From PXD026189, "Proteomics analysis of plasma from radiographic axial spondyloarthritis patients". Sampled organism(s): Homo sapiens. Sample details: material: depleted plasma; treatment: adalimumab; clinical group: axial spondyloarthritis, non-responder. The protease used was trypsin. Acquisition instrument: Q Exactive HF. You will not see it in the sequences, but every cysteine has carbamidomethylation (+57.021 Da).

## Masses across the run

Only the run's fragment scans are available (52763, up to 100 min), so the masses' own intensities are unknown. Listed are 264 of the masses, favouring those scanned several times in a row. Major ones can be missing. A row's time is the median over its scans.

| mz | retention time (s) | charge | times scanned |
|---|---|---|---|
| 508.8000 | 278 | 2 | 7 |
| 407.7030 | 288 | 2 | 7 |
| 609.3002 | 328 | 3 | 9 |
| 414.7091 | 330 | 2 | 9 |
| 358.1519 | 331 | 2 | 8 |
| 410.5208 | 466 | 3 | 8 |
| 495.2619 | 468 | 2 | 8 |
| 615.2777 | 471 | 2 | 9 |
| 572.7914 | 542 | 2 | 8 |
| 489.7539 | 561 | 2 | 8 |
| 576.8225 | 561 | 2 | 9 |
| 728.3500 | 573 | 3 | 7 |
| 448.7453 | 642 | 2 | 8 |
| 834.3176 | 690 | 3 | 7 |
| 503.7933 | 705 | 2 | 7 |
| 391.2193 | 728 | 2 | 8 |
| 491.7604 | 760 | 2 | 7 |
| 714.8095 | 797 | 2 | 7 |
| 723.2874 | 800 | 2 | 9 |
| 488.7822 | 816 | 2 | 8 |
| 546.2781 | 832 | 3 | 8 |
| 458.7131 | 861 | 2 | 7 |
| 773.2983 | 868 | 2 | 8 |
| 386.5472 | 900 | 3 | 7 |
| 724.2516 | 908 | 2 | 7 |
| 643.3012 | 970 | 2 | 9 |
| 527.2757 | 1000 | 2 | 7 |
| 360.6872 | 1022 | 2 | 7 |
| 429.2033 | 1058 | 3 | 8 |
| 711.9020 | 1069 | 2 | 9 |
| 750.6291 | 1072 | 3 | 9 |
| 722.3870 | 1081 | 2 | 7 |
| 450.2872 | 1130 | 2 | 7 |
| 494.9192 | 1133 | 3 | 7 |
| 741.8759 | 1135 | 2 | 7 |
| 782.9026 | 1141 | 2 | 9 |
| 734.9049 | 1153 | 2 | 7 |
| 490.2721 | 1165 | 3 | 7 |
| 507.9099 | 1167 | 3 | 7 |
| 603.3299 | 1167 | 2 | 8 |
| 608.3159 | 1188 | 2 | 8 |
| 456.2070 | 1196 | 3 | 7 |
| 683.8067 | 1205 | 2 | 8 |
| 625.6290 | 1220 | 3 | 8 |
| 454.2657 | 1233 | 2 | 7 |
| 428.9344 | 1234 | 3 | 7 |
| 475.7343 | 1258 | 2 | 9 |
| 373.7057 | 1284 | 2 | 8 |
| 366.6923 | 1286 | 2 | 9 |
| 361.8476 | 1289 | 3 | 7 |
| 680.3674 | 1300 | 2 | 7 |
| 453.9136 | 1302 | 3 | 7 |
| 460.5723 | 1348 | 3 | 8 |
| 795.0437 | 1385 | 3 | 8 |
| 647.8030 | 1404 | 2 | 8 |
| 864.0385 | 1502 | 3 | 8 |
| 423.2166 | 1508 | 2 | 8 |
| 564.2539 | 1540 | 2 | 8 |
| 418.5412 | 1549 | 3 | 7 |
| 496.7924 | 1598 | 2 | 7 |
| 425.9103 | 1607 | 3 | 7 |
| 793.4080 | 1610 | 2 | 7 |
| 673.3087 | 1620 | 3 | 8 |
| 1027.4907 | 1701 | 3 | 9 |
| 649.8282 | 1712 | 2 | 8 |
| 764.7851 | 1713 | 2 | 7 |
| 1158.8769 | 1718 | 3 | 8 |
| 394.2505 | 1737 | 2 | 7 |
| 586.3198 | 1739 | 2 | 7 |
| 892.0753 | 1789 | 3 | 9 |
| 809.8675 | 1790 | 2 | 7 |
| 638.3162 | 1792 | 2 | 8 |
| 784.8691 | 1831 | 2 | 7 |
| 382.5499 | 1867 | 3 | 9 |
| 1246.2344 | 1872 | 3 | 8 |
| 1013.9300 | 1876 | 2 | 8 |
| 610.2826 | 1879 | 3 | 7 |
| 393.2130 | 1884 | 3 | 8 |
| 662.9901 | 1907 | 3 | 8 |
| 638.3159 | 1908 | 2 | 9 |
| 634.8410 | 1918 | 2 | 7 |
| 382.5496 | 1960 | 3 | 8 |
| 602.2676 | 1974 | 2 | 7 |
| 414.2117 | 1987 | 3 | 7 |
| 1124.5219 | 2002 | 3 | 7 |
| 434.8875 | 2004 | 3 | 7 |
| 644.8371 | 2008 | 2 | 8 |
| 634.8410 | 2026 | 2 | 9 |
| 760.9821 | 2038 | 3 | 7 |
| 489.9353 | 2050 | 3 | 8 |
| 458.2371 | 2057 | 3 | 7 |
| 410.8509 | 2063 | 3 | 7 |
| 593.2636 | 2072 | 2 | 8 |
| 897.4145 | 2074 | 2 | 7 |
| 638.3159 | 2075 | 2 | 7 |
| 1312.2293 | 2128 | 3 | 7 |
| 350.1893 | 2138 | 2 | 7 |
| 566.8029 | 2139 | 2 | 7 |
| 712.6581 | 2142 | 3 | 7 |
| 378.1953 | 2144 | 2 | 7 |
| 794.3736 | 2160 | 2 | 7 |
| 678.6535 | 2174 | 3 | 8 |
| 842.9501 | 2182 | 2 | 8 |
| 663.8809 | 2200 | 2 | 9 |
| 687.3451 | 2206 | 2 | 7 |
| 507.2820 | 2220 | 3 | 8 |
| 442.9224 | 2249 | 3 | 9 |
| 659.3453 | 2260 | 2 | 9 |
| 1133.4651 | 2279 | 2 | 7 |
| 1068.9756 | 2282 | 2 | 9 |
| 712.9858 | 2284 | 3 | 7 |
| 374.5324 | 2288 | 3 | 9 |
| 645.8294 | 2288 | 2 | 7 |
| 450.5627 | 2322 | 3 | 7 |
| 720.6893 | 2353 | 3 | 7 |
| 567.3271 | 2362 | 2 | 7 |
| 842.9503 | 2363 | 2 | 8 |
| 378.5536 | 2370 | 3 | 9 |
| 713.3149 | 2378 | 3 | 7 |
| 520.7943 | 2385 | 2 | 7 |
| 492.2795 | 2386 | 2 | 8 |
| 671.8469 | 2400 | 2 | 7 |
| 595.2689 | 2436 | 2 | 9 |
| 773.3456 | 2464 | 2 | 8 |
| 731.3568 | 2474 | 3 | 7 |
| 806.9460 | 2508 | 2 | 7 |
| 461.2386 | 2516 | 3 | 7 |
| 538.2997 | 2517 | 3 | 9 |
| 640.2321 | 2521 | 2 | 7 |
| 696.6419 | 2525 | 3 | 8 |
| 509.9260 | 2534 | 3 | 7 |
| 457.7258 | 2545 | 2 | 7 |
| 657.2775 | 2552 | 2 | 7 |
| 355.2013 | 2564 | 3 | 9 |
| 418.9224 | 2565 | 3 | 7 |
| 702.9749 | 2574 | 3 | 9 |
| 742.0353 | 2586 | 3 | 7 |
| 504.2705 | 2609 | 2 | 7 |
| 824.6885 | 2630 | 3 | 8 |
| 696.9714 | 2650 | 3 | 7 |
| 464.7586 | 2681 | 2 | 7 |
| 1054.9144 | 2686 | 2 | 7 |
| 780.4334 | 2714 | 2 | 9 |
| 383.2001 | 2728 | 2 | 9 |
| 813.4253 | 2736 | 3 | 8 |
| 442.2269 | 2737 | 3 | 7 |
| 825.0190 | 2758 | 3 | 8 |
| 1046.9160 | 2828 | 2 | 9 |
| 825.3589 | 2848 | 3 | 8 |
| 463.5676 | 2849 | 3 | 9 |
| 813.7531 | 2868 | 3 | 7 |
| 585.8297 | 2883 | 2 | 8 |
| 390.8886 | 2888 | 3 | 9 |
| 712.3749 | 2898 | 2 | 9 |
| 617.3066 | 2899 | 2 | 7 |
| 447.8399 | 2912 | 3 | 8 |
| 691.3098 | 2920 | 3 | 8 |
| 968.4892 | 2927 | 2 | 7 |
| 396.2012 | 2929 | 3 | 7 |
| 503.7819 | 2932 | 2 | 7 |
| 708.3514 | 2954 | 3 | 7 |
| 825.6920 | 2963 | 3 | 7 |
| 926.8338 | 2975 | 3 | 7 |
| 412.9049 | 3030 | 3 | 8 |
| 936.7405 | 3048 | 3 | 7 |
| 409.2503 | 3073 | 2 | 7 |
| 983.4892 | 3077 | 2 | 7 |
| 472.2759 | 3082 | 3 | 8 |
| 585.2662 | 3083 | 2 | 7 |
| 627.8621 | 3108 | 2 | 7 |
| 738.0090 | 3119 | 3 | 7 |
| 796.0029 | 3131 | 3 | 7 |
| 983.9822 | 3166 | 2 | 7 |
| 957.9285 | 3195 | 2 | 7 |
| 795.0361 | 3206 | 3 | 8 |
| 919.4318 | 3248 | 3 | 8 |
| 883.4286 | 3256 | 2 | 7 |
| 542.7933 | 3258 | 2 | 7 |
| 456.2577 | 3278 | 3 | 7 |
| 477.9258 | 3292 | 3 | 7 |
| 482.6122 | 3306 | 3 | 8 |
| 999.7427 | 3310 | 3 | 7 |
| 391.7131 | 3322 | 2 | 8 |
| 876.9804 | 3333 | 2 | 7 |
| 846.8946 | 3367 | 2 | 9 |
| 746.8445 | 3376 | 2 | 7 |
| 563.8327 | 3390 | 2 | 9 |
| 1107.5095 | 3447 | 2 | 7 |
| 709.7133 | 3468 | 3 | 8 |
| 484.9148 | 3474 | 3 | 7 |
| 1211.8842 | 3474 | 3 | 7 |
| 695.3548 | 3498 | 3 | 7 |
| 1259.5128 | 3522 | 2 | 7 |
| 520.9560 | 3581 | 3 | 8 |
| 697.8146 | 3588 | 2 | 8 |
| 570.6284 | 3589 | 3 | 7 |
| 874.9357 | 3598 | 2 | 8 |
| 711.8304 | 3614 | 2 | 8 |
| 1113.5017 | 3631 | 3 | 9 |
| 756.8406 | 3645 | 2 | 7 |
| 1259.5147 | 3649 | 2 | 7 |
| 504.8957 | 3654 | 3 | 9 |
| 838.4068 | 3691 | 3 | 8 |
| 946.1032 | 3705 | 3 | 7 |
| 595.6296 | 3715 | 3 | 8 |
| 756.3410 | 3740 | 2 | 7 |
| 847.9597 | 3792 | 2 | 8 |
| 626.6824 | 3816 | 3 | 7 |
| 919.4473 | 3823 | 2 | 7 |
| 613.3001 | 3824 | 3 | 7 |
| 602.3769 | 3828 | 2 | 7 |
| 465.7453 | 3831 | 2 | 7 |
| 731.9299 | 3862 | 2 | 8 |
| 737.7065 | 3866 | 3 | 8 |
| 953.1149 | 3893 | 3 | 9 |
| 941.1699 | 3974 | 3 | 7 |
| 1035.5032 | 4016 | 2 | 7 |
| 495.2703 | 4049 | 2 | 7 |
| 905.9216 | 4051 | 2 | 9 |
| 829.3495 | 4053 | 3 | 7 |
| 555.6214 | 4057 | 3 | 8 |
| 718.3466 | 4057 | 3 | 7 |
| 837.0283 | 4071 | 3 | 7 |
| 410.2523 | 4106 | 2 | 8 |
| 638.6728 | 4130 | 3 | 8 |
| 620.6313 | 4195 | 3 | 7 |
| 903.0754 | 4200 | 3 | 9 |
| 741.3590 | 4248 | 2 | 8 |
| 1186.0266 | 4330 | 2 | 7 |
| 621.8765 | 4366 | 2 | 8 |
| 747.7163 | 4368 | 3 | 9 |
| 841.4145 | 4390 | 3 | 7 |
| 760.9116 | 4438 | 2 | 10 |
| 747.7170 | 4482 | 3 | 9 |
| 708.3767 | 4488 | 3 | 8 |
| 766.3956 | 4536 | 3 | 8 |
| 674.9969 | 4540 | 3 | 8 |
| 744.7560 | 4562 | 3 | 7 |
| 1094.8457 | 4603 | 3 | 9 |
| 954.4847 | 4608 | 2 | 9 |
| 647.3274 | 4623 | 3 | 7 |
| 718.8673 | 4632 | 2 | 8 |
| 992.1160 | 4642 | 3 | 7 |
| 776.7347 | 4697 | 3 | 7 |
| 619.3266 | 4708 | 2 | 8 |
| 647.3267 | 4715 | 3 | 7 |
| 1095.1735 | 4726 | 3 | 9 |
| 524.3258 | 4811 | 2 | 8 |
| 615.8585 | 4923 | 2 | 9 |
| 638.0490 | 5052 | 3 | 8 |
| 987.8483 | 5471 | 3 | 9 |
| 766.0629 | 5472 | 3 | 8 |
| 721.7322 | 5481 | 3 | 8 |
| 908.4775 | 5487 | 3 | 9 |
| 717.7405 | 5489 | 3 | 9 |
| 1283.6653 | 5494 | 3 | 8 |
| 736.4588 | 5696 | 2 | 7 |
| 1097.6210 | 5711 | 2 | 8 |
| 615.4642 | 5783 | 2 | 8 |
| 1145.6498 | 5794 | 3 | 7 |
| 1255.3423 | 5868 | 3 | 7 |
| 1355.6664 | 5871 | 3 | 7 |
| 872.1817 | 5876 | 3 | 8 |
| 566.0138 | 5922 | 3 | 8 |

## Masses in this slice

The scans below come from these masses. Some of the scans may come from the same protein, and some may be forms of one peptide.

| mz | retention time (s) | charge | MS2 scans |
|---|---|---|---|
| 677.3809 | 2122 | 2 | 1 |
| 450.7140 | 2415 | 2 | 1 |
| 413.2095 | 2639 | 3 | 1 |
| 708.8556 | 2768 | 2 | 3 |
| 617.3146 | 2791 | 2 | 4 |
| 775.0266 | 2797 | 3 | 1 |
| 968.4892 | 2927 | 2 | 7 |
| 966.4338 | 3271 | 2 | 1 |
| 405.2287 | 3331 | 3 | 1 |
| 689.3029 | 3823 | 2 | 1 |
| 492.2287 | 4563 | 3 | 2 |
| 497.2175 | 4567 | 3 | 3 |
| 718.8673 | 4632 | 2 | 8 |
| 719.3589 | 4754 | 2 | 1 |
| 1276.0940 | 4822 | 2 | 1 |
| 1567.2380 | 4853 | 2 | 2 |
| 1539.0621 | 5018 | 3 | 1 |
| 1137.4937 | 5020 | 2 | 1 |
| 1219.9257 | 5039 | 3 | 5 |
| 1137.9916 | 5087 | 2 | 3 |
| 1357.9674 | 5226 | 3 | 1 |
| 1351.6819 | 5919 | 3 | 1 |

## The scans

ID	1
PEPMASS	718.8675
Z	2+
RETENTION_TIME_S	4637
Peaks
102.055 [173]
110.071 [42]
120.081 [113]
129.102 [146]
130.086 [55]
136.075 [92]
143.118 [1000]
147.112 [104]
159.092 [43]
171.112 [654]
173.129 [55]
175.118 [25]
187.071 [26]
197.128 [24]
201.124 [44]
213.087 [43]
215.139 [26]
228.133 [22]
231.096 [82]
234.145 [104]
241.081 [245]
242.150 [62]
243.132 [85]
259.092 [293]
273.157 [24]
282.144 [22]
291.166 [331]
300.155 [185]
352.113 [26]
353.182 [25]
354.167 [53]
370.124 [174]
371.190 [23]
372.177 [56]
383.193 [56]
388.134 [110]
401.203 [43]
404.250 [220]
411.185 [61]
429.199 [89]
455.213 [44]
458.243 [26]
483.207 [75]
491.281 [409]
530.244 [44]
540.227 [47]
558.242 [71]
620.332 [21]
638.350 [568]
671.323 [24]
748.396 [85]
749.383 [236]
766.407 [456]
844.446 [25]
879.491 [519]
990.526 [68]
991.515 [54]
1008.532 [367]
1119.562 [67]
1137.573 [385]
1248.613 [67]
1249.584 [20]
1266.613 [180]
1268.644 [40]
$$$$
Likeliest peptide: GLEEELQFSLGSK
P(correct): 0.99
Lower-ranked matches: -
From: Complement C4-A (C4A, P0C0L4) (or a close relative)
Explained peaks:
147.112	y1
234.145	y2
291.166	y3
404.250	y4
491.281	y5
638.350	y6
766.407	y7
879.491	y8
1008.532	y9
1137.573	y10
1266.613	y11
171.112	b2
300.155	b3
429.199	b4
558.242	b5
671.323	b6
129.102	y1-H2O
130.086	y1-NH3
273.157	y3-H2O
748.396	y7-H2O
749.383	y7-NH3
990.526	y9-H2O
991.515	y9-NH3
1119.562	y10-H2O
1248.613	y11-H2O
1249.584	y11-NH3
282.144	b3-H2O
411.185	b4-H2O
540.227	b5-H2O
143.118	a2
401.203	a4
530.244	a5
173.129	int. SL-CO
201.124	int. SL
215.139	int. LE-CO
231.096	int. EE-CO
241.081	int. EE-H2O
242.150	int. LQ
243.132	int. LE
259.092	int. EE
353.182	int. ELQ-H2O
354.167	int. LEE-H2O
370.124	int. EEE-H2O
371.190	int. ELQ
372.177	int. LEE
388.134	int. EEE
102.055	imm(E)
120.081	imm(F)

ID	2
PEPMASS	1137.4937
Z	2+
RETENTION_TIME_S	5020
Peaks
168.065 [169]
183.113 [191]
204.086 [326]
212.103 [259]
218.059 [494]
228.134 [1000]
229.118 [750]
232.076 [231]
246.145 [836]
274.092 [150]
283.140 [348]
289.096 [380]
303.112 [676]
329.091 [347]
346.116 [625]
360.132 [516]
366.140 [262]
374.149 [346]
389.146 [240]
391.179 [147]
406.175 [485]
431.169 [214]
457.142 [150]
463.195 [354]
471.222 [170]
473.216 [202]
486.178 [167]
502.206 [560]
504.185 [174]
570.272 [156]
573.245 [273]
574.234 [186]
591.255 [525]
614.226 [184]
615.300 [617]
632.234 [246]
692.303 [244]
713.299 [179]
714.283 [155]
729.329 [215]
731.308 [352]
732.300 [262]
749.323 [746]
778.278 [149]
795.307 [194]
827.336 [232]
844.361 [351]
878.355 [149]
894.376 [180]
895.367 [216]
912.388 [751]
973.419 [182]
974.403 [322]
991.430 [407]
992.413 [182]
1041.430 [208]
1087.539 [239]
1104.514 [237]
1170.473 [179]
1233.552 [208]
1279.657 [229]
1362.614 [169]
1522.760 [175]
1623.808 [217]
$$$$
Likeliest peptide: AACAQLNDFLQ[Deamidated]EYGTQGCQV
P(correct): 0.99
Lower-ranked matches: -
From: Complement C4-A (C4A, P0C0L4) (or a close relative)
Explained peaks:
246.145	y2
406.175	y3
463.195	y4
591.255	y5
692.303	y6
749.323	y7
912.388	y8
1041.430	y9
1170.473	y10
303.112	b3
374.149	b4
502.206	b5
729.329	b7
844.361	b8
991.430	b9
1104.514	b10
1233.552	b11
228.134	y2-H2O
229.118	y2-NH3
389.146	y3-NH3
574.234	y5-NH3
731.308	y7-H2O
732.300	y7-NH3
894.376	y8-H2O
895.367	y8-NH3
827.336	b8-NH3
973.419	b9-H2O
974.403	b9-NH3
218.059	int. GC
232.076	int. AC
289.096	int. CQ
346.116	int. QGC
360.132	int. CAQ
431.169	int. ACAQ
471.222	int. QLND
473.216	int. CAQL

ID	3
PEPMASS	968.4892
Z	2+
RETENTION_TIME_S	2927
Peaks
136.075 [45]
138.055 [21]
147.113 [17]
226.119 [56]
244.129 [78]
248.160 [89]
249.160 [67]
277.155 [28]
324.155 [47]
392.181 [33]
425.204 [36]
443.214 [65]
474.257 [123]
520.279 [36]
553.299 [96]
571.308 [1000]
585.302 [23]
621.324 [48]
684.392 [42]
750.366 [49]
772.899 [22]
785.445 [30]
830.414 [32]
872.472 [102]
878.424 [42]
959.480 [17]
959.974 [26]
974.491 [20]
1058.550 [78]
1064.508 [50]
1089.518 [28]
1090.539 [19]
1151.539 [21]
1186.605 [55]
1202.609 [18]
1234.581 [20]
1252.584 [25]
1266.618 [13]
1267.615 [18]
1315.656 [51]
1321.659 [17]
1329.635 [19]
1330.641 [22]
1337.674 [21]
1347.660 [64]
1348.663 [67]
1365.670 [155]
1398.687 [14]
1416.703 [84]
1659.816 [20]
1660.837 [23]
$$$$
Likeliest peptide: YLDKTEQWSTLPPETK
P(correct): 0.99
Lower-ranked matches: -
From: Complement C4-A (C4A, P0C0L4) (or a close relative)
Explained peaks:
147.113	y1
248.160	y2
474.257	y4
571.308	y5
684.392	y6
785.445	y7
872.472	y8
1058.550	y9
1186.605	y10
1315.656	y11
1416.703	y12
772.899	y13 2+
1659.816	y14
830.414	y14 2+
277.155	b2
392.181	b3
520.279	b4
621.324	b5
750.366	b6
878.424	b7
1064.508	b8
1151.539	b9
1252.584	b10
1365.670	b11
553.299	y5-H2O
1398.687	y12-H2O
1234.581	b10-H2O
1347.660	b11-H2O
249.160	a2
1337.674	a11
959.480	prec-H2O 2+
959.974	prec-NH3 2+
244.129	int. DK
324.155	int. PPE
425.204	int. PPET
136.075	imm(Y)
1348.663	b11-H2O isotope

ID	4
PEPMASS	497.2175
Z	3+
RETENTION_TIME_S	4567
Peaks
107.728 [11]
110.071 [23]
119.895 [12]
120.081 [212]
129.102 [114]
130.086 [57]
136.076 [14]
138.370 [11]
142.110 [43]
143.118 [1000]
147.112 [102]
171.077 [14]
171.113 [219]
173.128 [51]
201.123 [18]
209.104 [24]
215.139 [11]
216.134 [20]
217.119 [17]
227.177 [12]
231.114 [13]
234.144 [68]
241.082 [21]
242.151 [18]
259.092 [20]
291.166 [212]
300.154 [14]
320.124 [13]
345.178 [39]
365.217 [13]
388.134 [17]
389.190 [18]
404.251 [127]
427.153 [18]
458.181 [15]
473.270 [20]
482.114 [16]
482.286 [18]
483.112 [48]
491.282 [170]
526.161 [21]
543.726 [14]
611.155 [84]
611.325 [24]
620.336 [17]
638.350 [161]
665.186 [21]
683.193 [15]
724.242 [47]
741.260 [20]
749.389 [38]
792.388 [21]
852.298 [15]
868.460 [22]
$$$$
Against scan 1, the neutral mass is about 52.91 Da heavier. Recurring here: that scan's b2, b3, y1, y2, y3, y4, y5 and y6. Moved by the same mass: scan 1's b4 to 482.114, b5 to 611.155, b6 to 724.242.
Likeliest peptide: GLEEELQFSLGSK with an iron(III) ion in place of three protons (+52.911 Da) (unlocalised)
P(correct): 0.90
Lower-ranked matches: -
From: Complement C4-A (C4A, P0C0L4) (or a close relative)
Explained peaks:
147.112	y1
234.144	y2
291.166	y3
404.251	y4
491.282	y5
638.350	y6
171.113	b2
300.154	b3
482.114	b4
611.155	b5
724.242	b6
852.298	b7
129.102	y1-H2O
130.086	y1-NH3
216.134	y2-H2O
217.119	y2-NH3
473.270	y5-H2O
620.336	y6-H2O
749.389	y7-NH3
143.118	a2
173.128	int. SL-CO
201.123	int. SL
242.151	int. LQ
345.178	int. SLGS
120.081	imm(F)

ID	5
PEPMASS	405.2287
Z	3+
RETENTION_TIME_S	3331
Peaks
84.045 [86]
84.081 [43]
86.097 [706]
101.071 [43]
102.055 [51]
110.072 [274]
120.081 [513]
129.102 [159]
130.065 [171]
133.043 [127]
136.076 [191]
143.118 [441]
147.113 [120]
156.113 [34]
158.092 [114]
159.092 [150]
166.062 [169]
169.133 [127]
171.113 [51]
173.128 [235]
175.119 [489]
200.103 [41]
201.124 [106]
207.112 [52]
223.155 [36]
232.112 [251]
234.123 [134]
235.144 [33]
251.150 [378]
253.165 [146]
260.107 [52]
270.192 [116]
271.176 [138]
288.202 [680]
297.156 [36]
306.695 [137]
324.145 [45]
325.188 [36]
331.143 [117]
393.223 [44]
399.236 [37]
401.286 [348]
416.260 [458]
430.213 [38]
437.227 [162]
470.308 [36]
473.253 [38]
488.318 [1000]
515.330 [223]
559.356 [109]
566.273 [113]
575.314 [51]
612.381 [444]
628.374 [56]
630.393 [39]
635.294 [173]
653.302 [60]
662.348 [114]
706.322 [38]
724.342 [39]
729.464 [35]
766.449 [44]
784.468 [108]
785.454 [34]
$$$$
Likeliest peptide: GLCVATPVQLR
P(correct): 0.99
Lower-ranked matches: -
From: Complement C4-A (C4A, P0C0L4) (or a close relative)
Explained peaks:
175.119	y1
288.202	y2
416.260	y3
515.330	y4
612.381	y5
306.695	y5 2+
784.468	y7
171.113	b2
331.143	b3
430.213	b4
158.092	y1-NH3
270.192	y2-H2O
271.176	y2-NH3
399.236	y3-NH3
143.118	a2
325.188	int. PVQ
84.045	imm(Q-NH3)
86.097	imm(L/I)
101.071	imm(Q)
133.043	imm(C(cam))

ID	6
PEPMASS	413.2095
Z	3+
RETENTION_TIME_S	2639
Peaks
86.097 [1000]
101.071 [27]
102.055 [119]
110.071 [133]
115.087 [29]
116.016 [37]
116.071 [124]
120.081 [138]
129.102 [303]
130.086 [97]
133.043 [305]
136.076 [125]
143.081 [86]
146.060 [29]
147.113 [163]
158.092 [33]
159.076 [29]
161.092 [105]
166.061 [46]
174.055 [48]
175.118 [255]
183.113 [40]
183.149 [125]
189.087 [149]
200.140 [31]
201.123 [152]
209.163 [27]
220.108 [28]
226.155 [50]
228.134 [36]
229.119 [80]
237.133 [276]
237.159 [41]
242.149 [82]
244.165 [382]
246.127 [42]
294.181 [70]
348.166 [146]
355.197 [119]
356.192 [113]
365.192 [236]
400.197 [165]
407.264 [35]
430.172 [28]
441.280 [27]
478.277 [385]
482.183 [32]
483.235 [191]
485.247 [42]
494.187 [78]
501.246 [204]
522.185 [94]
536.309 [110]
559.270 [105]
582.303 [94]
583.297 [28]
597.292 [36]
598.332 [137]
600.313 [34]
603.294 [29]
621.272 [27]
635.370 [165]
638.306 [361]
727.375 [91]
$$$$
Likeliest peptide: VHYTVCIW[Trp->Kynurenin]R
P(correct): 0.90
Lower-ranked matches: -
From: Complement C4-A (C4A, P0C0L4) (or a close relative)
Explained peaks:
175.118	y1
365.192	y2
478.277	y3
638.306	y4
237.133	b2
400.197	b3
501.246	b4
600.313	b5
158.092	y1-NH3
348.166	y2-NH3
483.235	b4-H2O
582.303	b5-H2O
183.113	int. TV-H2O
201.123	int. TV
86.097	imm(L/I)
110.071	imm(H)
133.043	imm(C(cam))
136.076	imm(Y)

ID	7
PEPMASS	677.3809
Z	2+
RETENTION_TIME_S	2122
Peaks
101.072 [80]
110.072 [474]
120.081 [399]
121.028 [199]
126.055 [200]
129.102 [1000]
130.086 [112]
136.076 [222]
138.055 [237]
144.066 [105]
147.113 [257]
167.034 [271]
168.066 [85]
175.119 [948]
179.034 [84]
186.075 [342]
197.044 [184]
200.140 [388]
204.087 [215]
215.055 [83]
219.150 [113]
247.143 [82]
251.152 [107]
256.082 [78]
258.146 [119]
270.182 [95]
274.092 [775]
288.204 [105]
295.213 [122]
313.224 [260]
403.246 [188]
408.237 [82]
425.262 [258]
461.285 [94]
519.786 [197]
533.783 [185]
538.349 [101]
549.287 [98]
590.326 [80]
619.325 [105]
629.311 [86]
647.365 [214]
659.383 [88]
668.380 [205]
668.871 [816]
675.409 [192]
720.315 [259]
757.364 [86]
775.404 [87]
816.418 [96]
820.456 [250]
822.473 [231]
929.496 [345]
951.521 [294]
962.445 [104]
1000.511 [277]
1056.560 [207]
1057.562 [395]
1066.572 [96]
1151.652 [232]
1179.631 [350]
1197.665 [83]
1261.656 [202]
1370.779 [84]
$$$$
Likeliest peptide: VFREFHLHLR
P(correct): 0.99
Lower-ranked matches: -
From: Complement C4-A (C4A, P0C0L4) (or a close relative)
Explained peaks:
175.119	y1
288.204	y2
425.262	y3
538.349	y4
675.409	y5
822.473	y6
951.521	y7
247.143	b2
403.246	b3
816.418	b6
929.496	b7
1066.572	b8
533.783	b8 2+
1179.631	b9
590.326	b9 2+
408.237	y3-NH3
219.150	a2
1151.652	a9
668.380	prec-H2O 2+
668.871	prec-NH3 2+
110.072	imm(H)
120.081	imm(F)

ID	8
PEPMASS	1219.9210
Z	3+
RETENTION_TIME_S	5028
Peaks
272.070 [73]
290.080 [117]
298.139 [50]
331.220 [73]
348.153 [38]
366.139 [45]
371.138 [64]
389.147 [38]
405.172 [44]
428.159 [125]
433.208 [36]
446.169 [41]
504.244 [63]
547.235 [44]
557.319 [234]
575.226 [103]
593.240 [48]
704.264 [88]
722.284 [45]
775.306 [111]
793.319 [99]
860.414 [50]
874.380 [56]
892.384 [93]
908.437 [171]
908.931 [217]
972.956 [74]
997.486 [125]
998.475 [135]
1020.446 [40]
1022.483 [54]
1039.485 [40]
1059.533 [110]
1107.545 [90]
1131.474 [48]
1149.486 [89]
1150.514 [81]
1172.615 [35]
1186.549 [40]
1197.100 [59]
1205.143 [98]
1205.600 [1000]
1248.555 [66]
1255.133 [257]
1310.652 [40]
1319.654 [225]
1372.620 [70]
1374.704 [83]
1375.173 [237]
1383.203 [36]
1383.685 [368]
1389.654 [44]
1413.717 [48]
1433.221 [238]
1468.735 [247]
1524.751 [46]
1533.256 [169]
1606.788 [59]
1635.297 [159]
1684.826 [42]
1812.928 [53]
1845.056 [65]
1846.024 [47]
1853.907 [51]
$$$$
Likeliest peptide: ECVGFEAVQEVPVGLVQPASATLYDYYN[Deamidated]PERR
P(correct): 0.65
Lower-ranked matches: ECVGFEAVQEVPVGLVQ[Deamidated]PASATLYDYYNPERR (prob. 0.20)
From: Complement C4-A (C4A, P0C0L4) (or a close relative)
Explained peaks under the best match:
331.220	y2
557.319	y4
998.475	y7
1389.654	y10
860.414	y14 2+
908.931	y15 2+
972.956	y16 2+
1022.483	y17 2+
1107.545	y19 2+
1205.600	y21 2+
1255.133	y22 2+
1319.654	y23 2+
1383.685	y24 2+
1433.221	y25 2+
1468.735	y26 2+
1533.256	y27 2+
1606.788	y28 2+
1635.297	y29 2+
1684.826	y30 2+
290.080	b2
389.147	b3
446.169	b4
593.240	b5
722.284	b6
793.319	b7
892.384	b8
1020.446	b9
1149.486	b10
1248.555	b11
1372.620	y10-NH3
1197.100	y21-NH3 2+
1310.652	y23-H2O 2+
1374.704	y24-H2O 2+
1375.173	y24-NH3 2+
1524.751	y27-NH3 2+
272.070	b2-H2O
371.138	b3-H2O
428.159	b4-H2O
575.226	b5-H2O
704.264	b6-H2O
775.306	b7-H2O
874.380	b8-H2O
1131.474	b10-H2O
348.153	int. FEA
433.208	int. VGFE

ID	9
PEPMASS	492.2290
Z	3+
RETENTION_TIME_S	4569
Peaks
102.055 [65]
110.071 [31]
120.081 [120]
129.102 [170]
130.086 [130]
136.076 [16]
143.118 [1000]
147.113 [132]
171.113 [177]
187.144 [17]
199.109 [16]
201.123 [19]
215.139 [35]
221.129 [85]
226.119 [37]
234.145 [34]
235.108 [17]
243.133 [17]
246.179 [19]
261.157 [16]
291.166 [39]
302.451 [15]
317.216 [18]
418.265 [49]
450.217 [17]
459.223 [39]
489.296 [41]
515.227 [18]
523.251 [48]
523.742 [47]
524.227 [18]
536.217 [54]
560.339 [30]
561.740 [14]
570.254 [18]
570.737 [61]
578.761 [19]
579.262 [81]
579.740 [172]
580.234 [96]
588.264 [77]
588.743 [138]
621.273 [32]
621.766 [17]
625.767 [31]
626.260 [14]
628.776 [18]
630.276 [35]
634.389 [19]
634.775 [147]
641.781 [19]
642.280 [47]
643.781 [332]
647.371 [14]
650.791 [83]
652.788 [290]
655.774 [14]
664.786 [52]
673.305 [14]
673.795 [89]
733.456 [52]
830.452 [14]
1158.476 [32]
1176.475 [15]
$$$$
Compared with scan 1, this peptide measures about 37.94 Da heavier. Shared peaks include scan 1's b2, y1, y2 and y3.
Likeliest peptide: GLEEELQFSLGSK plus a calcium ion in place of two protons (+37.947 Da), site not determined
P(correct): 0.90
Lower-ranked matches: -
From: Complement C4-A (C4A, P0C0L4) (or a close relative)
Explained peaks:
147.113	y1
234.145	y2
291.166	y3
523.742	y9 2+
588.264	y10 2+
652.788	y11 2+
171.113	b2
129.102	y1-H2O
130.086	y1-NH3
515.227	y9-NH3 2+
579.262	y10-H2O 2+
643.781	y11-H2O 2+
143.118	a2
201.123	int. SL
215.139	int. LE-CO
235.108	int. FS
243.133	int. LE
102.055	imm(E)
120.081	imm(F)

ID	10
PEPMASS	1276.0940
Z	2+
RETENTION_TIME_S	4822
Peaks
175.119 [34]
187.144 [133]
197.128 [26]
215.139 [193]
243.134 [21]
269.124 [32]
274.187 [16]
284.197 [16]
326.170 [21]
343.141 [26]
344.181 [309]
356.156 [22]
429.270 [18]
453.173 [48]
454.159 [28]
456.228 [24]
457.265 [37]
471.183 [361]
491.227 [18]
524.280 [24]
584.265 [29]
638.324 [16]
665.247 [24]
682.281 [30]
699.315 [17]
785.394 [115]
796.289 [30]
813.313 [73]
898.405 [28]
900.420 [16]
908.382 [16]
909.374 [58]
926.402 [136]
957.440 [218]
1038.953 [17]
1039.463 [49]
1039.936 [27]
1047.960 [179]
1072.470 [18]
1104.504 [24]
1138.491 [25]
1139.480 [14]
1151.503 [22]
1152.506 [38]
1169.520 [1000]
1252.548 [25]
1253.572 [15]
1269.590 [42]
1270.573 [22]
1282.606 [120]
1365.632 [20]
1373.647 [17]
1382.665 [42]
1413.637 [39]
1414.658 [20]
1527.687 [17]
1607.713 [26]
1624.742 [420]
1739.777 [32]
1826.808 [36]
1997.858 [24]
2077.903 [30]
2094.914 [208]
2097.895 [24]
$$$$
Likeliest peptide: TLEIPGNSDPNMIPDGDFNSYVR
P(correct): 0.99
Lower-ranked matches: -
From: Complement C4-A (C4A, P0C0L4) (or a close relative)
Explained peaks:
175.119	y1
274.187	y2
524.280	y4
638.324	y5
785.394	y6
900.420	y7
957.440	y8
1072.470	y9
1169.520	y10
1282.606	y11
1413.637	y12
1527.687	y13
1624.742	y14
1739.777	y15
1826.808	y16
1997.858	y18
2094.914	y19
1047.960	y19 2+
1104.504	y20 2+
215.139	b2
344.181	b3
457.265	b4
1382.665	b13
1151.503	y10-H2O
1607.713	y14-NH3
2077.903	y19-NH3
1038.953	y19-H2O 2+
197.128	b2-H2O
326.170	b3-H2O
1252.548	b12-NH3
1365.632	b13-NH3
2097.895	b20-NH3
187.144	a2
429.270	a4
243.134	int. LE
269.124	int. PGN
343.141	int. PNM
356.156	int. PGNS
456.228	int. PNMI
471.183	int. PGNSD

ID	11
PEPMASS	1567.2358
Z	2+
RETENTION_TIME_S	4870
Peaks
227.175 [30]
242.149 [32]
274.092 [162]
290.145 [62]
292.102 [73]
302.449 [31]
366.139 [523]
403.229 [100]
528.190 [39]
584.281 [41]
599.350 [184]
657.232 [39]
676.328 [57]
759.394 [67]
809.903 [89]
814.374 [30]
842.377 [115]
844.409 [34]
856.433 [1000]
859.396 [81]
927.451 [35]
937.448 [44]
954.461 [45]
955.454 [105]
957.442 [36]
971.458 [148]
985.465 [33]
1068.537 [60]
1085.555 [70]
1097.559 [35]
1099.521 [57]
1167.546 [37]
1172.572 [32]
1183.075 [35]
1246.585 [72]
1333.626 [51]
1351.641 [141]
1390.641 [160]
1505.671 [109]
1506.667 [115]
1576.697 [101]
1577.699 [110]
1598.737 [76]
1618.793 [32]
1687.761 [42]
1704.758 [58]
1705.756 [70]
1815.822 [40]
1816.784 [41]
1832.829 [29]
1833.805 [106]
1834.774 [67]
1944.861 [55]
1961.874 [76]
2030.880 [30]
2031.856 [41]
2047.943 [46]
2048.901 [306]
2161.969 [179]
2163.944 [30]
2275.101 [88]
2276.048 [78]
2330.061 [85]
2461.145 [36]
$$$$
Likeliest peptide: LQETSNWLLSQQQ[Deamidated]ADGSFQDPCPVLDR
P(correct): 0.45
Lower-ranked matches: LQETSNWLLSQQ[Deamidated]QADGSFQDPCPVLDR (prob. 0.45)
From: Complement C4-A (C4A, P0C0L4)
Explained peaks under the best match:
290.145	y2
403.229	y3
599.350	y5
759.394	y6
856.433	y7
971.458	y8
1099.521	y9
1246.585	y10
1333.626	y11
1390.641	y12
1505.671	y13
1576.697	y14
1705.756	y15
1833.805	y16
1961.874	y17
2048.901	y18
2161.969	y19
2461.145	y21
242.149	b2
859.396	b7
1085.555	b9
1687.761	y15-H2O
1815.822	y16-H2O
1816.784	y16-NH3
1944.861	y17-NH3
2030.880	y18-H2O
2031.856	y18-NH3
842.377	b7-NH3
954.461	b8-H2O
955.454	b8-NH3
1068.537	b9-NH3
227.175	int. LL
1506.667	y13 isotope
1577.699	y14 isotope

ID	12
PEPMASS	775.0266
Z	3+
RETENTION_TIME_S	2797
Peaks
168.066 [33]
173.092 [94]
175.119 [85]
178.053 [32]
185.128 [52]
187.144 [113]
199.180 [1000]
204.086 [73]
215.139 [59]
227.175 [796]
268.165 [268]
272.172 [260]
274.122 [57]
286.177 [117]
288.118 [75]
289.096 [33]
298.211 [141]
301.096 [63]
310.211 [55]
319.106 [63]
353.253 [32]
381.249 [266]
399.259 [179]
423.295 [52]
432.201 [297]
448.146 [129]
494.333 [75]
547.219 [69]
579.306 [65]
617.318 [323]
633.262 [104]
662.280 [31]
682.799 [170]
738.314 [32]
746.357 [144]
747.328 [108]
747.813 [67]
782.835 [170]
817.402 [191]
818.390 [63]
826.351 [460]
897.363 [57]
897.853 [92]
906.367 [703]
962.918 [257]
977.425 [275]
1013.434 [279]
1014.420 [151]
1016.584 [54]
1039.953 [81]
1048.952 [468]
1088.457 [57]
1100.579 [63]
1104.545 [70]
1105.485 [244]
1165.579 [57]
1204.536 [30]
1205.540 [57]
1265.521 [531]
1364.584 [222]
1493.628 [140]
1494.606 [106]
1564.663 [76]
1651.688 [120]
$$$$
Likeliest peptide: LLATLCSAEVCQCAEGKCPR
P(correct): 0.99
Lower-ranked matches: -
From: Complement C4-A (C4A, P0C0L4) (or a close relative)
Explained peaks:
175.119	y1
272.172	y2
432.201	y3
617.318	y5
746.357	y6
817.402	y7
977.425	y8
1105.485	y9
1265.521	y10
633.262	y10 2+
1364.584	y11
682.799	y11 2+
1493.628	y12
1564.663	y13
782.835	y13 2+
1651.688	y14
826.351	y14 2+
906.367	y15 2+
962.918	y16 2+
1013.434	y17 2+
1048.952	y18 2+
227.175	b2
298.211	b3
399.259	b4
1088.457	y9-NH3
738.314	y12-H2O 2+
897.363	y15-H2O 2+
897.853	y15-NH3 2+
1039.953	y18-H2O 2+
381.249	b4-H2O
494.333	b5-H2O
199.180	a2
173.092	int. AT
185.128	int. LA
187.144	int. TL-CO
215.139	int. TL
268.165	int. LAT-H2O
274.122	int. LC
286.177	int. LAT
288.118	int. SAE
289.096	int. CQ
301.096	int. CSA-H2O
319.106	int. CSA
448.146	int. CSAE

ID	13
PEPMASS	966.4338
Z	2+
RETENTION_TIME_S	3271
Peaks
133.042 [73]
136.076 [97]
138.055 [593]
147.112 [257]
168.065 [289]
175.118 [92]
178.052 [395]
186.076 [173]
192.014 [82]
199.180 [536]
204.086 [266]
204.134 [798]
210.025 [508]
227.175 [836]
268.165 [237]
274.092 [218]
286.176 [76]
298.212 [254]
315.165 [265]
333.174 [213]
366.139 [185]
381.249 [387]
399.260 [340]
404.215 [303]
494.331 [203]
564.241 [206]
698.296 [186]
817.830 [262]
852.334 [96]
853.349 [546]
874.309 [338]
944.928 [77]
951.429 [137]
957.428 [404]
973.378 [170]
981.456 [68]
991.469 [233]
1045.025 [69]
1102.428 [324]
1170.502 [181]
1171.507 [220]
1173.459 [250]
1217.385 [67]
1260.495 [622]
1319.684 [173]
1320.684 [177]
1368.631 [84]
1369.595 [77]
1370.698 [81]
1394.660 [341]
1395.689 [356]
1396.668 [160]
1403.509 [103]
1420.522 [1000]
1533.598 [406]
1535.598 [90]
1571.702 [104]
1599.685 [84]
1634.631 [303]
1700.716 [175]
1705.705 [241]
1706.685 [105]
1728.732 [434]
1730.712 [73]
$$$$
Compared with scan 12, this peptide measures about 391.20 Da lighter. Recurring here: that scan's b2, b3 and b4. Shifted by that mass, divided by the ion's charge: scan 12's y12 to 1102.428 (y9 here), y13 to 1173.459 (y10 here), y14 to 1260.495 (y11 here), y17 2+ to 817.830 (y14 2+ here), y18 2+ to 853.349 (y15 2+ here).
Likeliest peptide: LLATLCSAEVCQCAEGK with a sodium ion in place of a proton (+21.982 Da); the site is not settled
P(correct): 0.90
Lower-ranked matches: -
From: Complement C4-A (C4A, P0C0L4) (or a close relative)
Explained peaks:
147.112	y1
204.134	y2
333.174	y3
404.215	y4
564.241	y5
852.334	y7
1102.428	y9
1173.459	y10
1260.495	y11
1420.522	y12
1533.598	y13
1634.631	y14
817.830	y14 2+
1705.705	y15
853.349	y15 2+
227.175	b2
298.212	b3
399.260	b4
981.456	b9
1368.631	b12
1599.685	b14
1728.732	b15
315.165	y3-H2O
1403.509	y12-NH3
381.249	b4-H2O
494.331	b5-H2O
199.180	a2
1571.702	a14
957.428	prec-H2O 2+
268.165	int. LAT-H2O
286.176	int. LAT
133.042	imm(C(cam))

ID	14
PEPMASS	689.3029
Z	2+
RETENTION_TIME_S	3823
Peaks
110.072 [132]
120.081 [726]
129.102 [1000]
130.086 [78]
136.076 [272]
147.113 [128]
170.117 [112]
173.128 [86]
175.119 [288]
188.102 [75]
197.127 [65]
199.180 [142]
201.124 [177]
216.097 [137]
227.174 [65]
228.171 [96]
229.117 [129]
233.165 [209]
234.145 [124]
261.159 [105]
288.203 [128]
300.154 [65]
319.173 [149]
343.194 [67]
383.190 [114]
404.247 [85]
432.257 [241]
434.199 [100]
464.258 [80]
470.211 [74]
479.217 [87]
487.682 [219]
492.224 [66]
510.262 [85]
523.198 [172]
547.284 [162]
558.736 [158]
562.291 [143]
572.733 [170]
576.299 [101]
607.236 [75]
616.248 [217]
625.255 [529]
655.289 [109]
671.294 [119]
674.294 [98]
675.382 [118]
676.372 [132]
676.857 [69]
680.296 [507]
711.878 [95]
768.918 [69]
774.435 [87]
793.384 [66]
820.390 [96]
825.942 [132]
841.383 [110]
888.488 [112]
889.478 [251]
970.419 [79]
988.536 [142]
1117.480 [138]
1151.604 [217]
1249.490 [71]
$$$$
Likeliest peptide: GSFEFPVGDAVSK and a calcium ion in place of two protons (+37.947 Da), position not fixed by the fragments
P(correct): 0.40
Lower-ranked matches: -
From: Complement C4-A (C4A, P0C0L4) (or a close relative), if the peptide is right
Explained peaks:
147.113	y1
234.145	y2
404.247	y4
479.217	y9 2+
129.102	y1-H2O
130.086	y1-NH3
470.211	y9-H2O 2+
680.296	prec-H2O 2+
120.081	imm(F)

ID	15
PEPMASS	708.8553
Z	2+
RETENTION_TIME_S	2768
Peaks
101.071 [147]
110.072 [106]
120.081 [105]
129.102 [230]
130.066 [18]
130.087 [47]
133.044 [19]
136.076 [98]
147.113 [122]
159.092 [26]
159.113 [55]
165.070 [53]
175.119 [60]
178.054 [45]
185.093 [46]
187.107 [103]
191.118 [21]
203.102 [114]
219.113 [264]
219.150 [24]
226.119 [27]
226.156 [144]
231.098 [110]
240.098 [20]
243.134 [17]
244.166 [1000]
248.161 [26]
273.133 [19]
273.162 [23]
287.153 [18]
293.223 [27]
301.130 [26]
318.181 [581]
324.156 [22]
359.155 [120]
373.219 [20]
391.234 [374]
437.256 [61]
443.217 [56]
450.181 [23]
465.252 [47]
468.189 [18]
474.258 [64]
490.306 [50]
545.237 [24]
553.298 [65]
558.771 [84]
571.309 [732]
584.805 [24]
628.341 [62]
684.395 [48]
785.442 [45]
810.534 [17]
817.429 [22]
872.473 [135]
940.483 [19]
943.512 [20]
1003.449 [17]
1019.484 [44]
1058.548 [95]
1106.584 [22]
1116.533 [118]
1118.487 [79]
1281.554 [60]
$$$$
Compared with scan 3, this peptide measures about 519.27 Da lighter. The peaks in common include that scan's y1, y2, y4, y5, y6, y7, y8 and y9. Shifted by that mass: scan 3's b6 to 231.098 (b2 here), b7 to 359.155 (b3 here), b8 to 545.237 (b4 here).
Likeliest peptide: TEQWSTLPPETK
P(correct): 0.99
Lower-ranked matches: -
From: Complement C4-A (C4A, P0C0L4) (or a close relative)
Explained peaks:
147.113	y1
248.161	y2
474.258	y4
571.309	y5
684.395	y6
785.442	y7
872.473	y8
1058.548	y9
231.098	b2
359.155	b3
545.237	b4
129.102	y1-H2O
130.087	y1-NH3
553.298	y5-H2O
584.805	y10-H2O 2+
203.102	a2
324.156	int. PPE
101.071	imm(Q)
159.092	imm(W)

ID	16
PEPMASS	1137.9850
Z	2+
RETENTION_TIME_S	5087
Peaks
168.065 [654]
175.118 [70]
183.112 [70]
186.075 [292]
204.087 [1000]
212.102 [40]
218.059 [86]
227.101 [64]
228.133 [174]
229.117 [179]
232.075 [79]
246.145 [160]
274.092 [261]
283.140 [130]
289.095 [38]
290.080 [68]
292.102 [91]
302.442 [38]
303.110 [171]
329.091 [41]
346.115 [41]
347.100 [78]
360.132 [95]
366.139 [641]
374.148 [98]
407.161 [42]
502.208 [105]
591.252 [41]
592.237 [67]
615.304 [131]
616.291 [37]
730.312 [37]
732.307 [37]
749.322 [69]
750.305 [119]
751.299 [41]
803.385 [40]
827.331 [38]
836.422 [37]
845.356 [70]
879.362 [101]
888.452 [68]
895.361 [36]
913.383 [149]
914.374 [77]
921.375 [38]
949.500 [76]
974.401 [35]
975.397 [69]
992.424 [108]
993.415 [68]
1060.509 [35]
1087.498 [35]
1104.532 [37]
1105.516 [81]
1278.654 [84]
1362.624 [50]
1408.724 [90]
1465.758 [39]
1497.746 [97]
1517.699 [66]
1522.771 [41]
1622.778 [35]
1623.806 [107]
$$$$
Compared with scan 2, the neutral mass is about 0.98 Da heavier. Shared peaks include that scan's b3, b4, b5 and y2. Shifted by that mass: that scan's b7 to 730.312, b8 to 845.356, b9 to 992.424, b10 to 1105.516, y5 to 592.237.
Likeliest peptide: AACAQLN[Deamidated]DFLQEYGTQ[Deamidated]GCQV
P(correct): 0.90
Lower-ranked matches: -
From: Complement C4-A (C4A, P0C0L4) (or a close relative)
Explained peaks:
246.145	y2
592.237	y5
750.305	y7
913.383	y8
303.110	b3
374.148	b4
502.208	b5
615.304	b6
730.312	b7
845.356	b8
992.424	b9
1105.516	b10
1362.624	b12
228.133	y2-H2O
229.117	y2-NH3
732.307	y7-H2O
895.361	y8-H2O
827.331	b8-H2O
974.401	b9-H2O
975.397	b9-NH3
1087.498	b10-H2O
347.100	int. Q[Deamidated]GC
360.132	int. CAQ

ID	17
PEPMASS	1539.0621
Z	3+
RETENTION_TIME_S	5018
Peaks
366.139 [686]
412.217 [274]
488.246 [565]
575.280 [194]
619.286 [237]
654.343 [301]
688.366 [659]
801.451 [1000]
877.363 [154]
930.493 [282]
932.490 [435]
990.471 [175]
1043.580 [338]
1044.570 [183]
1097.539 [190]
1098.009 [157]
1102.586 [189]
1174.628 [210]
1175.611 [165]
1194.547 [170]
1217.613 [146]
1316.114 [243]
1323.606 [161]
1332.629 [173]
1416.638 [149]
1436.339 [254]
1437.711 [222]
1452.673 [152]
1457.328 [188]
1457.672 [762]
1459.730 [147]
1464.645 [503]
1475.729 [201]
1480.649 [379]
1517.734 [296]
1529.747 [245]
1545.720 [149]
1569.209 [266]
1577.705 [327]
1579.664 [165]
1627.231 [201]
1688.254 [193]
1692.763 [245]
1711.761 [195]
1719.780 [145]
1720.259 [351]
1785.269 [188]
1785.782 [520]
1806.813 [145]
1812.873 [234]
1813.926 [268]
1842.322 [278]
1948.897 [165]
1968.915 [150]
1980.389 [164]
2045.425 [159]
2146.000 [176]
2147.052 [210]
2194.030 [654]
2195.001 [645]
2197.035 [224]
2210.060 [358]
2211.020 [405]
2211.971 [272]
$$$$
Likeliest peptide: LEPGKEYLIM[Oxidation]GLDGATYDLEGHPQ[Deamidated]YLLDSNSWIEEMPSER isolated at M+2
P(correct): 0.65
Lower-ranked matches: LEPGKEYLIM[Oxidation]GLDGATYDLEGHPQYLLDSNSWIEEMPSER isolated at M+3 (prob. 0.20)
From: Complement C4-A (C4A, P0C0L4) (or a close relative)
Explained peaks under the best match:
488.246	y4
619.286	y5
877.363	y7
990.471	y8
1464.645	y12
1579.664	y13
1692.763	y14
1968.915	y16
2195.001	y18
1098.009	y18 2+
1316.114	y22 2+
1627.231	y28 2+
1785.782	y31 2+
1842.322	y32 2+
1980.389	y34 2+
1457.672	y38 3+
654.343	b6
930.493	b8
1043.580	b9
1475.729	b13
1517.734	b27 2+
1452.673	b26-NH3 2+
2211.020	b39-H2O 2+
412.217	int. EPGK
575.280	int. PGKEY
688.366	int. PGKEYL

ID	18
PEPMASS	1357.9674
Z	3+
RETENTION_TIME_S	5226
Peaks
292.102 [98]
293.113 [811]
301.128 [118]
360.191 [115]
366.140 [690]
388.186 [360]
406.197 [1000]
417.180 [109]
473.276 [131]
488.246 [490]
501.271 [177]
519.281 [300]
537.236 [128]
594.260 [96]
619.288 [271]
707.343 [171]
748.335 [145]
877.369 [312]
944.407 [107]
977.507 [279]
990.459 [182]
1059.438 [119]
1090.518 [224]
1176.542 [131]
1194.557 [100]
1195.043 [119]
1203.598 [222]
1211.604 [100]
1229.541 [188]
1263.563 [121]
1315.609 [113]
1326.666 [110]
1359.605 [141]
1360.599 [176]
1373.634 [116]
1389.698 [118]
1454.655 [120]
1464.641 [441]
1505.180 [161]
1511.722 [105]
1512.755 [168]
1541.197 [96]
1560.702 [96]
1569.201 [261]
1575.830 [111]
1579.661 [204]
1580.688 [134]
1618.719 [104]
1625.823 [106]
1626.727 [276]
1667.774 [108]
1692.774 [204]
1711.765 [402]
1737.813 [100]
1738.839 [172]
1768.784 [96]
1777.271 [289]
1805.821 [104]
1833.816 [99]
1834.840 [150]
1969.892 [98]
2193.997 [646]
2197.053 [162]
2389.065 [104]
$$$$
Likeliest peptide: EYLIMGLDGATYDLEGHPQYLLDSNSWIEEMPSER
P(correct): 0.90
Lower-ranked matches: -
From: Complement C4-A (C4A, P0C0L4) (or a close relative)
Explained peaks:
488.246	y4
619.288	y5
748.335	y6
877.369	y7
990.459	y8
1176.542	y9
1263.563	y10
1464.641	y12
1579.661	y13
1692.774	y14
1805.821	y15
2193.997	y18
1194.557	y20 2+
1315.609	y22 2+
1454.655	y24 2+
1505.180	y25 2+
1569.201	y27 2+
1626.727	y28 2+
1711.765	y30 2+
1777.271	y31 2+
1833.816	y32 2+
293.113	b2
406.197	b3
519.281	b4
707.343	b6
1359.605	y11-H2O
1360.599	y11-NH3
1560.702	y27-NH3 2+
1768.784	y31-NH3 2+
388.186	b3-H2O
501.271	b4-H2O
417.180	int. MGLD

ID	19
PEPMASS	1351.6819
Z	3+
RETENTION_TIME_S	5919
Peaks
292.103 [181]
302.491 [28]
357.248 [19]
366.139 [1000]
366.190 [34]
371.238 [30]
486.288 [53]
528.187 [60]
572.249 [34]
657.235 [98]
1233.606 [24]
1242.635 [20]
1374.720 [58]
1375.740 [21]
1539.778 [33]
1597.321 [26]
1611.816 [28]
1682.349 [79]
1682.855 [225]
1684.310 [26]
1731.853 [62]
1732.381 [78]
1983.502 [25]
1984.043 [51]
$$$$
Likeliest peptide: SM[Oxidation]QGGLVGNDETVALTAFVTIALHHGLAVFQ[Deamidated]DEGAEPLK
P(correct): 0.50
Lower-ranked matches: -
From: Complement C4-A (C4A, P0C0L4) (or a close relative), if the peptide is right
Explained peaks:
357.248	y3
486.288	y4
1233.606	y11
1611.816	y15
1597.321	y30 2+
1682.855	y32 2+
1732.381	y33 2+
1983.502	y38 2+
1731.853	y16-NH3
572.249	b6-H2O

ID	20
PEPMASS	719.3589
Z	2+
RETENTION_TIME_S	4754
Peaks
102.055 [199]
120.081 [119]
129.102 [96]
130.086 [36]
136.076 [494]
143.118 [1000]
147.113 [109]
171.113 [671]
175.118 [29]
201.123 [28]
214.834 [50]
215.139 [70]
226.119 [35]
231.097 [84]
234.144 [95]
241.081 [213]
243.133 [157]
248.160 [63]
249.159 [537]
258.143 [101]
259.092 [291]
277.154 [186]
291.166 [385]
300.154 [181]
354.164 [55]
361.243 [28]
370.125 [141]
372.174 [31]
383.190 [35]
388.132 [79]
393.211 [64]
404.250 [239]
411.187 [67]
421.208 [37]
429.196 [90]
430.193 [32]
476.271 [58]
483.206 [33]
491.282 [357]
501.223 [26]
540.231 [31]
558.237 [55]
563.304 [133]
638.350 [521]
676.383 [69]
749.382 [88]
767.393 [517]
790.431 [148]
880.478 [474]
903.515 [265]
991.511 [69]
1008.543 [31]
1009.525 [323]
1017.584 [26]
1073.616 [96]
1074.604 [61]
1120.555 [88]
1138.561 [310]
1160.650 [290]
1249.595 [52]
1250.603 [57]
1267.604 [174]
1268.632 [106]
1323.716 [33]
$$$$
Relative to scan 1, this peptide measures about 0.98 Da heavier. Recurring here: scan 1's b4, b5, y1, y2, y3, y4, y5 and y6. Shifted by that mass: scan 1's y7 to 767.393, y8 to 880.478, y9 to 1009.525, y10 to 1138.561, y11 to 1267.604.
Likeliest peptide: GLEEELQ[Deamidated]FSLGSK
P(correct): 0.99
Lower-ranked matches: -
From: Complement C4-A (C4A, P0C0L4) (or a close relative)
Explained peaks:
147.113	y1
234.144	y2
291.166	y3
404.250	y4
491.282	y5
638.350	y6
767.393	y7
880.478	y8
1009.525	y9
1138.561	y10
1267.604	y11
171.113	b2
300.154	b3
429.196	b4
558.237	b5
129.102	y1-H2O
130.086	y1-NH3
749.382	y7-H2O
991.511	y9-H2O
1120.555	y10-H2O
1249.595	y11-H2O
411.187	b4-H2O
540.231	b5-H2O
143.118	a2
201.123	int. SL
215.139	int. LE-CO
231.097	int. EE-CO
241.081	int. EE-H2O
243.133	int. LE
258.143	int. SLG
259.092	int. EE
354.164	int. LEE-H2O
370.125	int. EEE-H2O
372.174	int. LEE
388.132	int. EEE
102.055	imm(E)
120.081	imm(F)
1250.603	y11-H2O isotope

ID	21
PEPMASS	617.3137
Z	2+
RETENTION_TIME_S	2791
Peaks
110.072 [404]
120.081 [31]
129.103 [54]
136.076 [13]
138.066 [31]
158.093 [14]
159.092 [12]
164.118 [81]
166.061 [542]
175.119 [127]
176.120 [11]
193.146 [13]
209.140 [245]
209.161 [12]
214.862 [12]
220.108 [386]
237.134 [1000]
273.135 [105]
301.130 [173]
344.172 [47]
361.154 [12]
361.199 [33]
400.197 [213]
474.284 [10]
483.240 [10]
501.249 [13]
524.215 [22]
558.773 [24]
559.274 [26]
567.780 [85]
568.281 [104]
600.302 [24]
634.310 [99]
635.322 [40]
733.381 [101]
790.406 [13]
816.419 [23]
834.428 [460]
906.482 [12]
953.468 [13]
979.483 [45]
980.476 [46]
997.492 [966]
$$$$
Compared with scan 6, the neutral mass is about 3.99 Da lighter. Shared peaks include that scan's b2, b3, b4 and y1. Moved by the same mass: that scan's y2 to 361.199, y3 to 474.284, y4 to 634.310.
Likeliest peptide: VHYTVCIWR
P(correct): 0.99
Lower-ranked matches: -
From: Complement C4-A (C4A, P0C0L4) (or a close relative)
Explained peaks:
175.119	y1
361.199	y2
474.284	y3
634.310	y4
733.381	y5
834.428	y6
997.492	y7
567.780	y8 2+
237.134	b2
400.197	b3
501.249	b4
158.093	y1-NH3
344.172	y2-NH3
816.419	y6-H2O
979.483	y7-H2O
558.773	y8-H2O 2+
209.140	a2
273.135	int. HY-CO
301.130	int. HY
361.154	int. TVC
524.215	int. YTVC
110.072	imm(H)
136.076	imm(Y)
159.092	imm(W)
176.120	y1 isotope
559.274	y8-H2O 2+ isotope
568.281	y8 2+ isotope

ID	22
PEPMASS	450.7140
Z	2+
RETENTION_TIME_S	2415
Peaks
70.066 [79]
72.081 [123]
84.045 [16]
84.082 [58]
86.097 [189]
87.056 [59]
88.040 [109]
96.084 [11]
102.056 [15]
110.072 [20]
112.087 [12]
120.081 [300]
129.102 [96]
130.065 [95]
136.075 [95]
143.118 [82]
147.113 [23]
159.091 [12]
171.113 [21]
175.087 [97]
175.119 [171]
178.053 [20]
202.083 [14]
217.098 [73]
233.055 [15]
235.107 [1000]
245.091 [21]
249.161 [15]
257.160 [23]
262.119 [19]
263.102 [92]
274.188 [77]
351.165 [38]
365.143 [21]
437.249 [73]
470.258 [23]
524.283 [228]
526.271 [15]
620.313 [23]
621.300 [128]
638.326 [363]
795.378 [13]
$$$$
Compared with scan 10, the neutral mass is about 1650.76 Da lighter. The peaks in common include that scan's y1, y2, y4 and y5.
Likeliest peptide: DFNSYVR
P(correct): 0.99
Lower-ranked matches: -
From: Complement C4-A (C4A, P0C0L4) (or a close relative)
Explained peaks:
175.119	y1
274.188	y2
437.249	y3
524.283	y4
638.326	y5
263.102	b2
257.160	y2-NH3
620.313	y5-H2O
621.300	y5-NH3
245.091	b2-H2O
88.040	a1
235.107	a2
202.083	int. NS
262.119	int. FN
365.143	int. NSY
72.081	imm(V)
87.056	imm(N)
112.087	imm(R-NH3)
120.081	imm(F)
136.075	imm(Y)

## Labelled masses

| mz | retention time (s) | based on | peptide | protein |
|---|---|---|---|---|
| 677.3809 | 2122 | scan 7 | VFREFHLHLR | C4A (or a close relative) |
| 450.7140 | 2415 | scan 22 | DFNSYVR | C4A (or a close relative) |
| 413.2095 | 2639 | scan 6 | VHYTVCIW[Trp->Kynurenin]R | C4A (or a close relative) |
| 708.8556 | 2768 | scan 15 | TEQWSTLPPETK | C4A (or a close relative) |
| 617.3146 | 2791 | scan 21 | VHYTVCIWR | C4A (or a close relative) |
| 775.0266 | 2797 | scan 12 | LLATLCSAEVCQCAEGKCPR | C4A (or a close relative) |
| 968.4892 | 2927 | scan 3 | YLDKTEQWSTLPPETK | C4A (or a close relative) |
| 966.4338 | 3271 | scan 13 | LLATLCSAEVCQCAEGK plus a sodium ion in place of a proton (+21.982 Da), site not determined | C4A (or a close relative) |
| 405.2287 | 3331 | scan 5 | GLCVATPVQLR | C4A (or a close relative) |
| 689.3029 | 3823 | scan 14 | GSFEFPVGDAVSK plus a calcium ion in place of two protons (+37.947 Da), site not determined (only a guess) | C4A (or a close relative), if the peptide is right |
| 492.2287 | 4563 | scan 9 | GLEEELQFSLGSK with a calcium ion in place of two protons (+37.947 Da) (unlocalised) | C4A (or a close relative) |
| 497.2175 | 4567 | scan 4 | GLEEELQFSLGSK with an iron(III) ion in place of three protons (+52.911 Da); the site is not settled | C4A (or a close relative) |
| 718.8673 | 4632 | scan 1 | GLEEELQFSLGSK | C4A (or a close relative) |
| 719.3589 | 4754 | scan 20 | GLEEELQ[Deamidated]FSLGSK | C4A (or a close relative) |
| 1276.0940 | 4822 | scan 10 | TLEIPGNSDPNMIPDGDFNSYVR | C4A (or a close relative) |
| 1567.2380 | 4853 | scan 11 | LQETSNWLLSQQQ[Deamidated]ADGSFQDPCPVLDR (site uncertain) | C4A |
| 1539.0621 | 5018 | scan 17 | LEPGKEYLIM[Oxidation]GLDGATYDLEGHPQ[Deamidated]YLLDSNSWIEEMPSER isolated at M+2 (uncertain) | C4A (or a close relative) |
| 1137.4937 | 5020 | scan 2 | AACAQLNDFLQ[Deamidated]EYGTQGCQV | C4A (or a close relative) |
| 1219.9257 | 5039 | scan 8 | ECVGFEAVQEVPVGLVQPASATLYDYYN[Deamidated]PERR (site uncertain) | C4A (or a close relative) |
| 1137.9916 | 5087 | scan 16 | AACAQLN[Deamidated]DFLQEYGTQ[Deamidated]GCQV | C4A (or a close relative) |
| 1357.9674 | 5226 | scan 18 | EYLIMGLDGATYDLEGHPQYLLDSNSWIEEMPSER | C4A (or a close relative) |
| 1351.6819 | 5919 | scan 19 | SM[Oxidation]QGGLVGNDETVALTAFVTIALHHGLAVFQ[Deamidated]DEGAEPLK (uncertain) | C4A (or a close relative), if the peptide is right |

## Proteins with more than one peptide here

- Scans 1, 2, 3, 4, 5, 6, 7, 8, 9, 10, 11, 12, 13, 15, 16, 17, 18, 20, 21 and 22: 15 peptides of Complement C4-A (C4A, P0C0L4). These scans cover residues 818-838, 957-979, 1027-1042, 1100-1126, 1353-1365, 1466-1474, 1534-1565, 1578-1597, 1677-1716 and 1725-1744 of its 1744 residues. 14 of the peptides could also come from a close relative. Scans 14 and 19 may belong here too.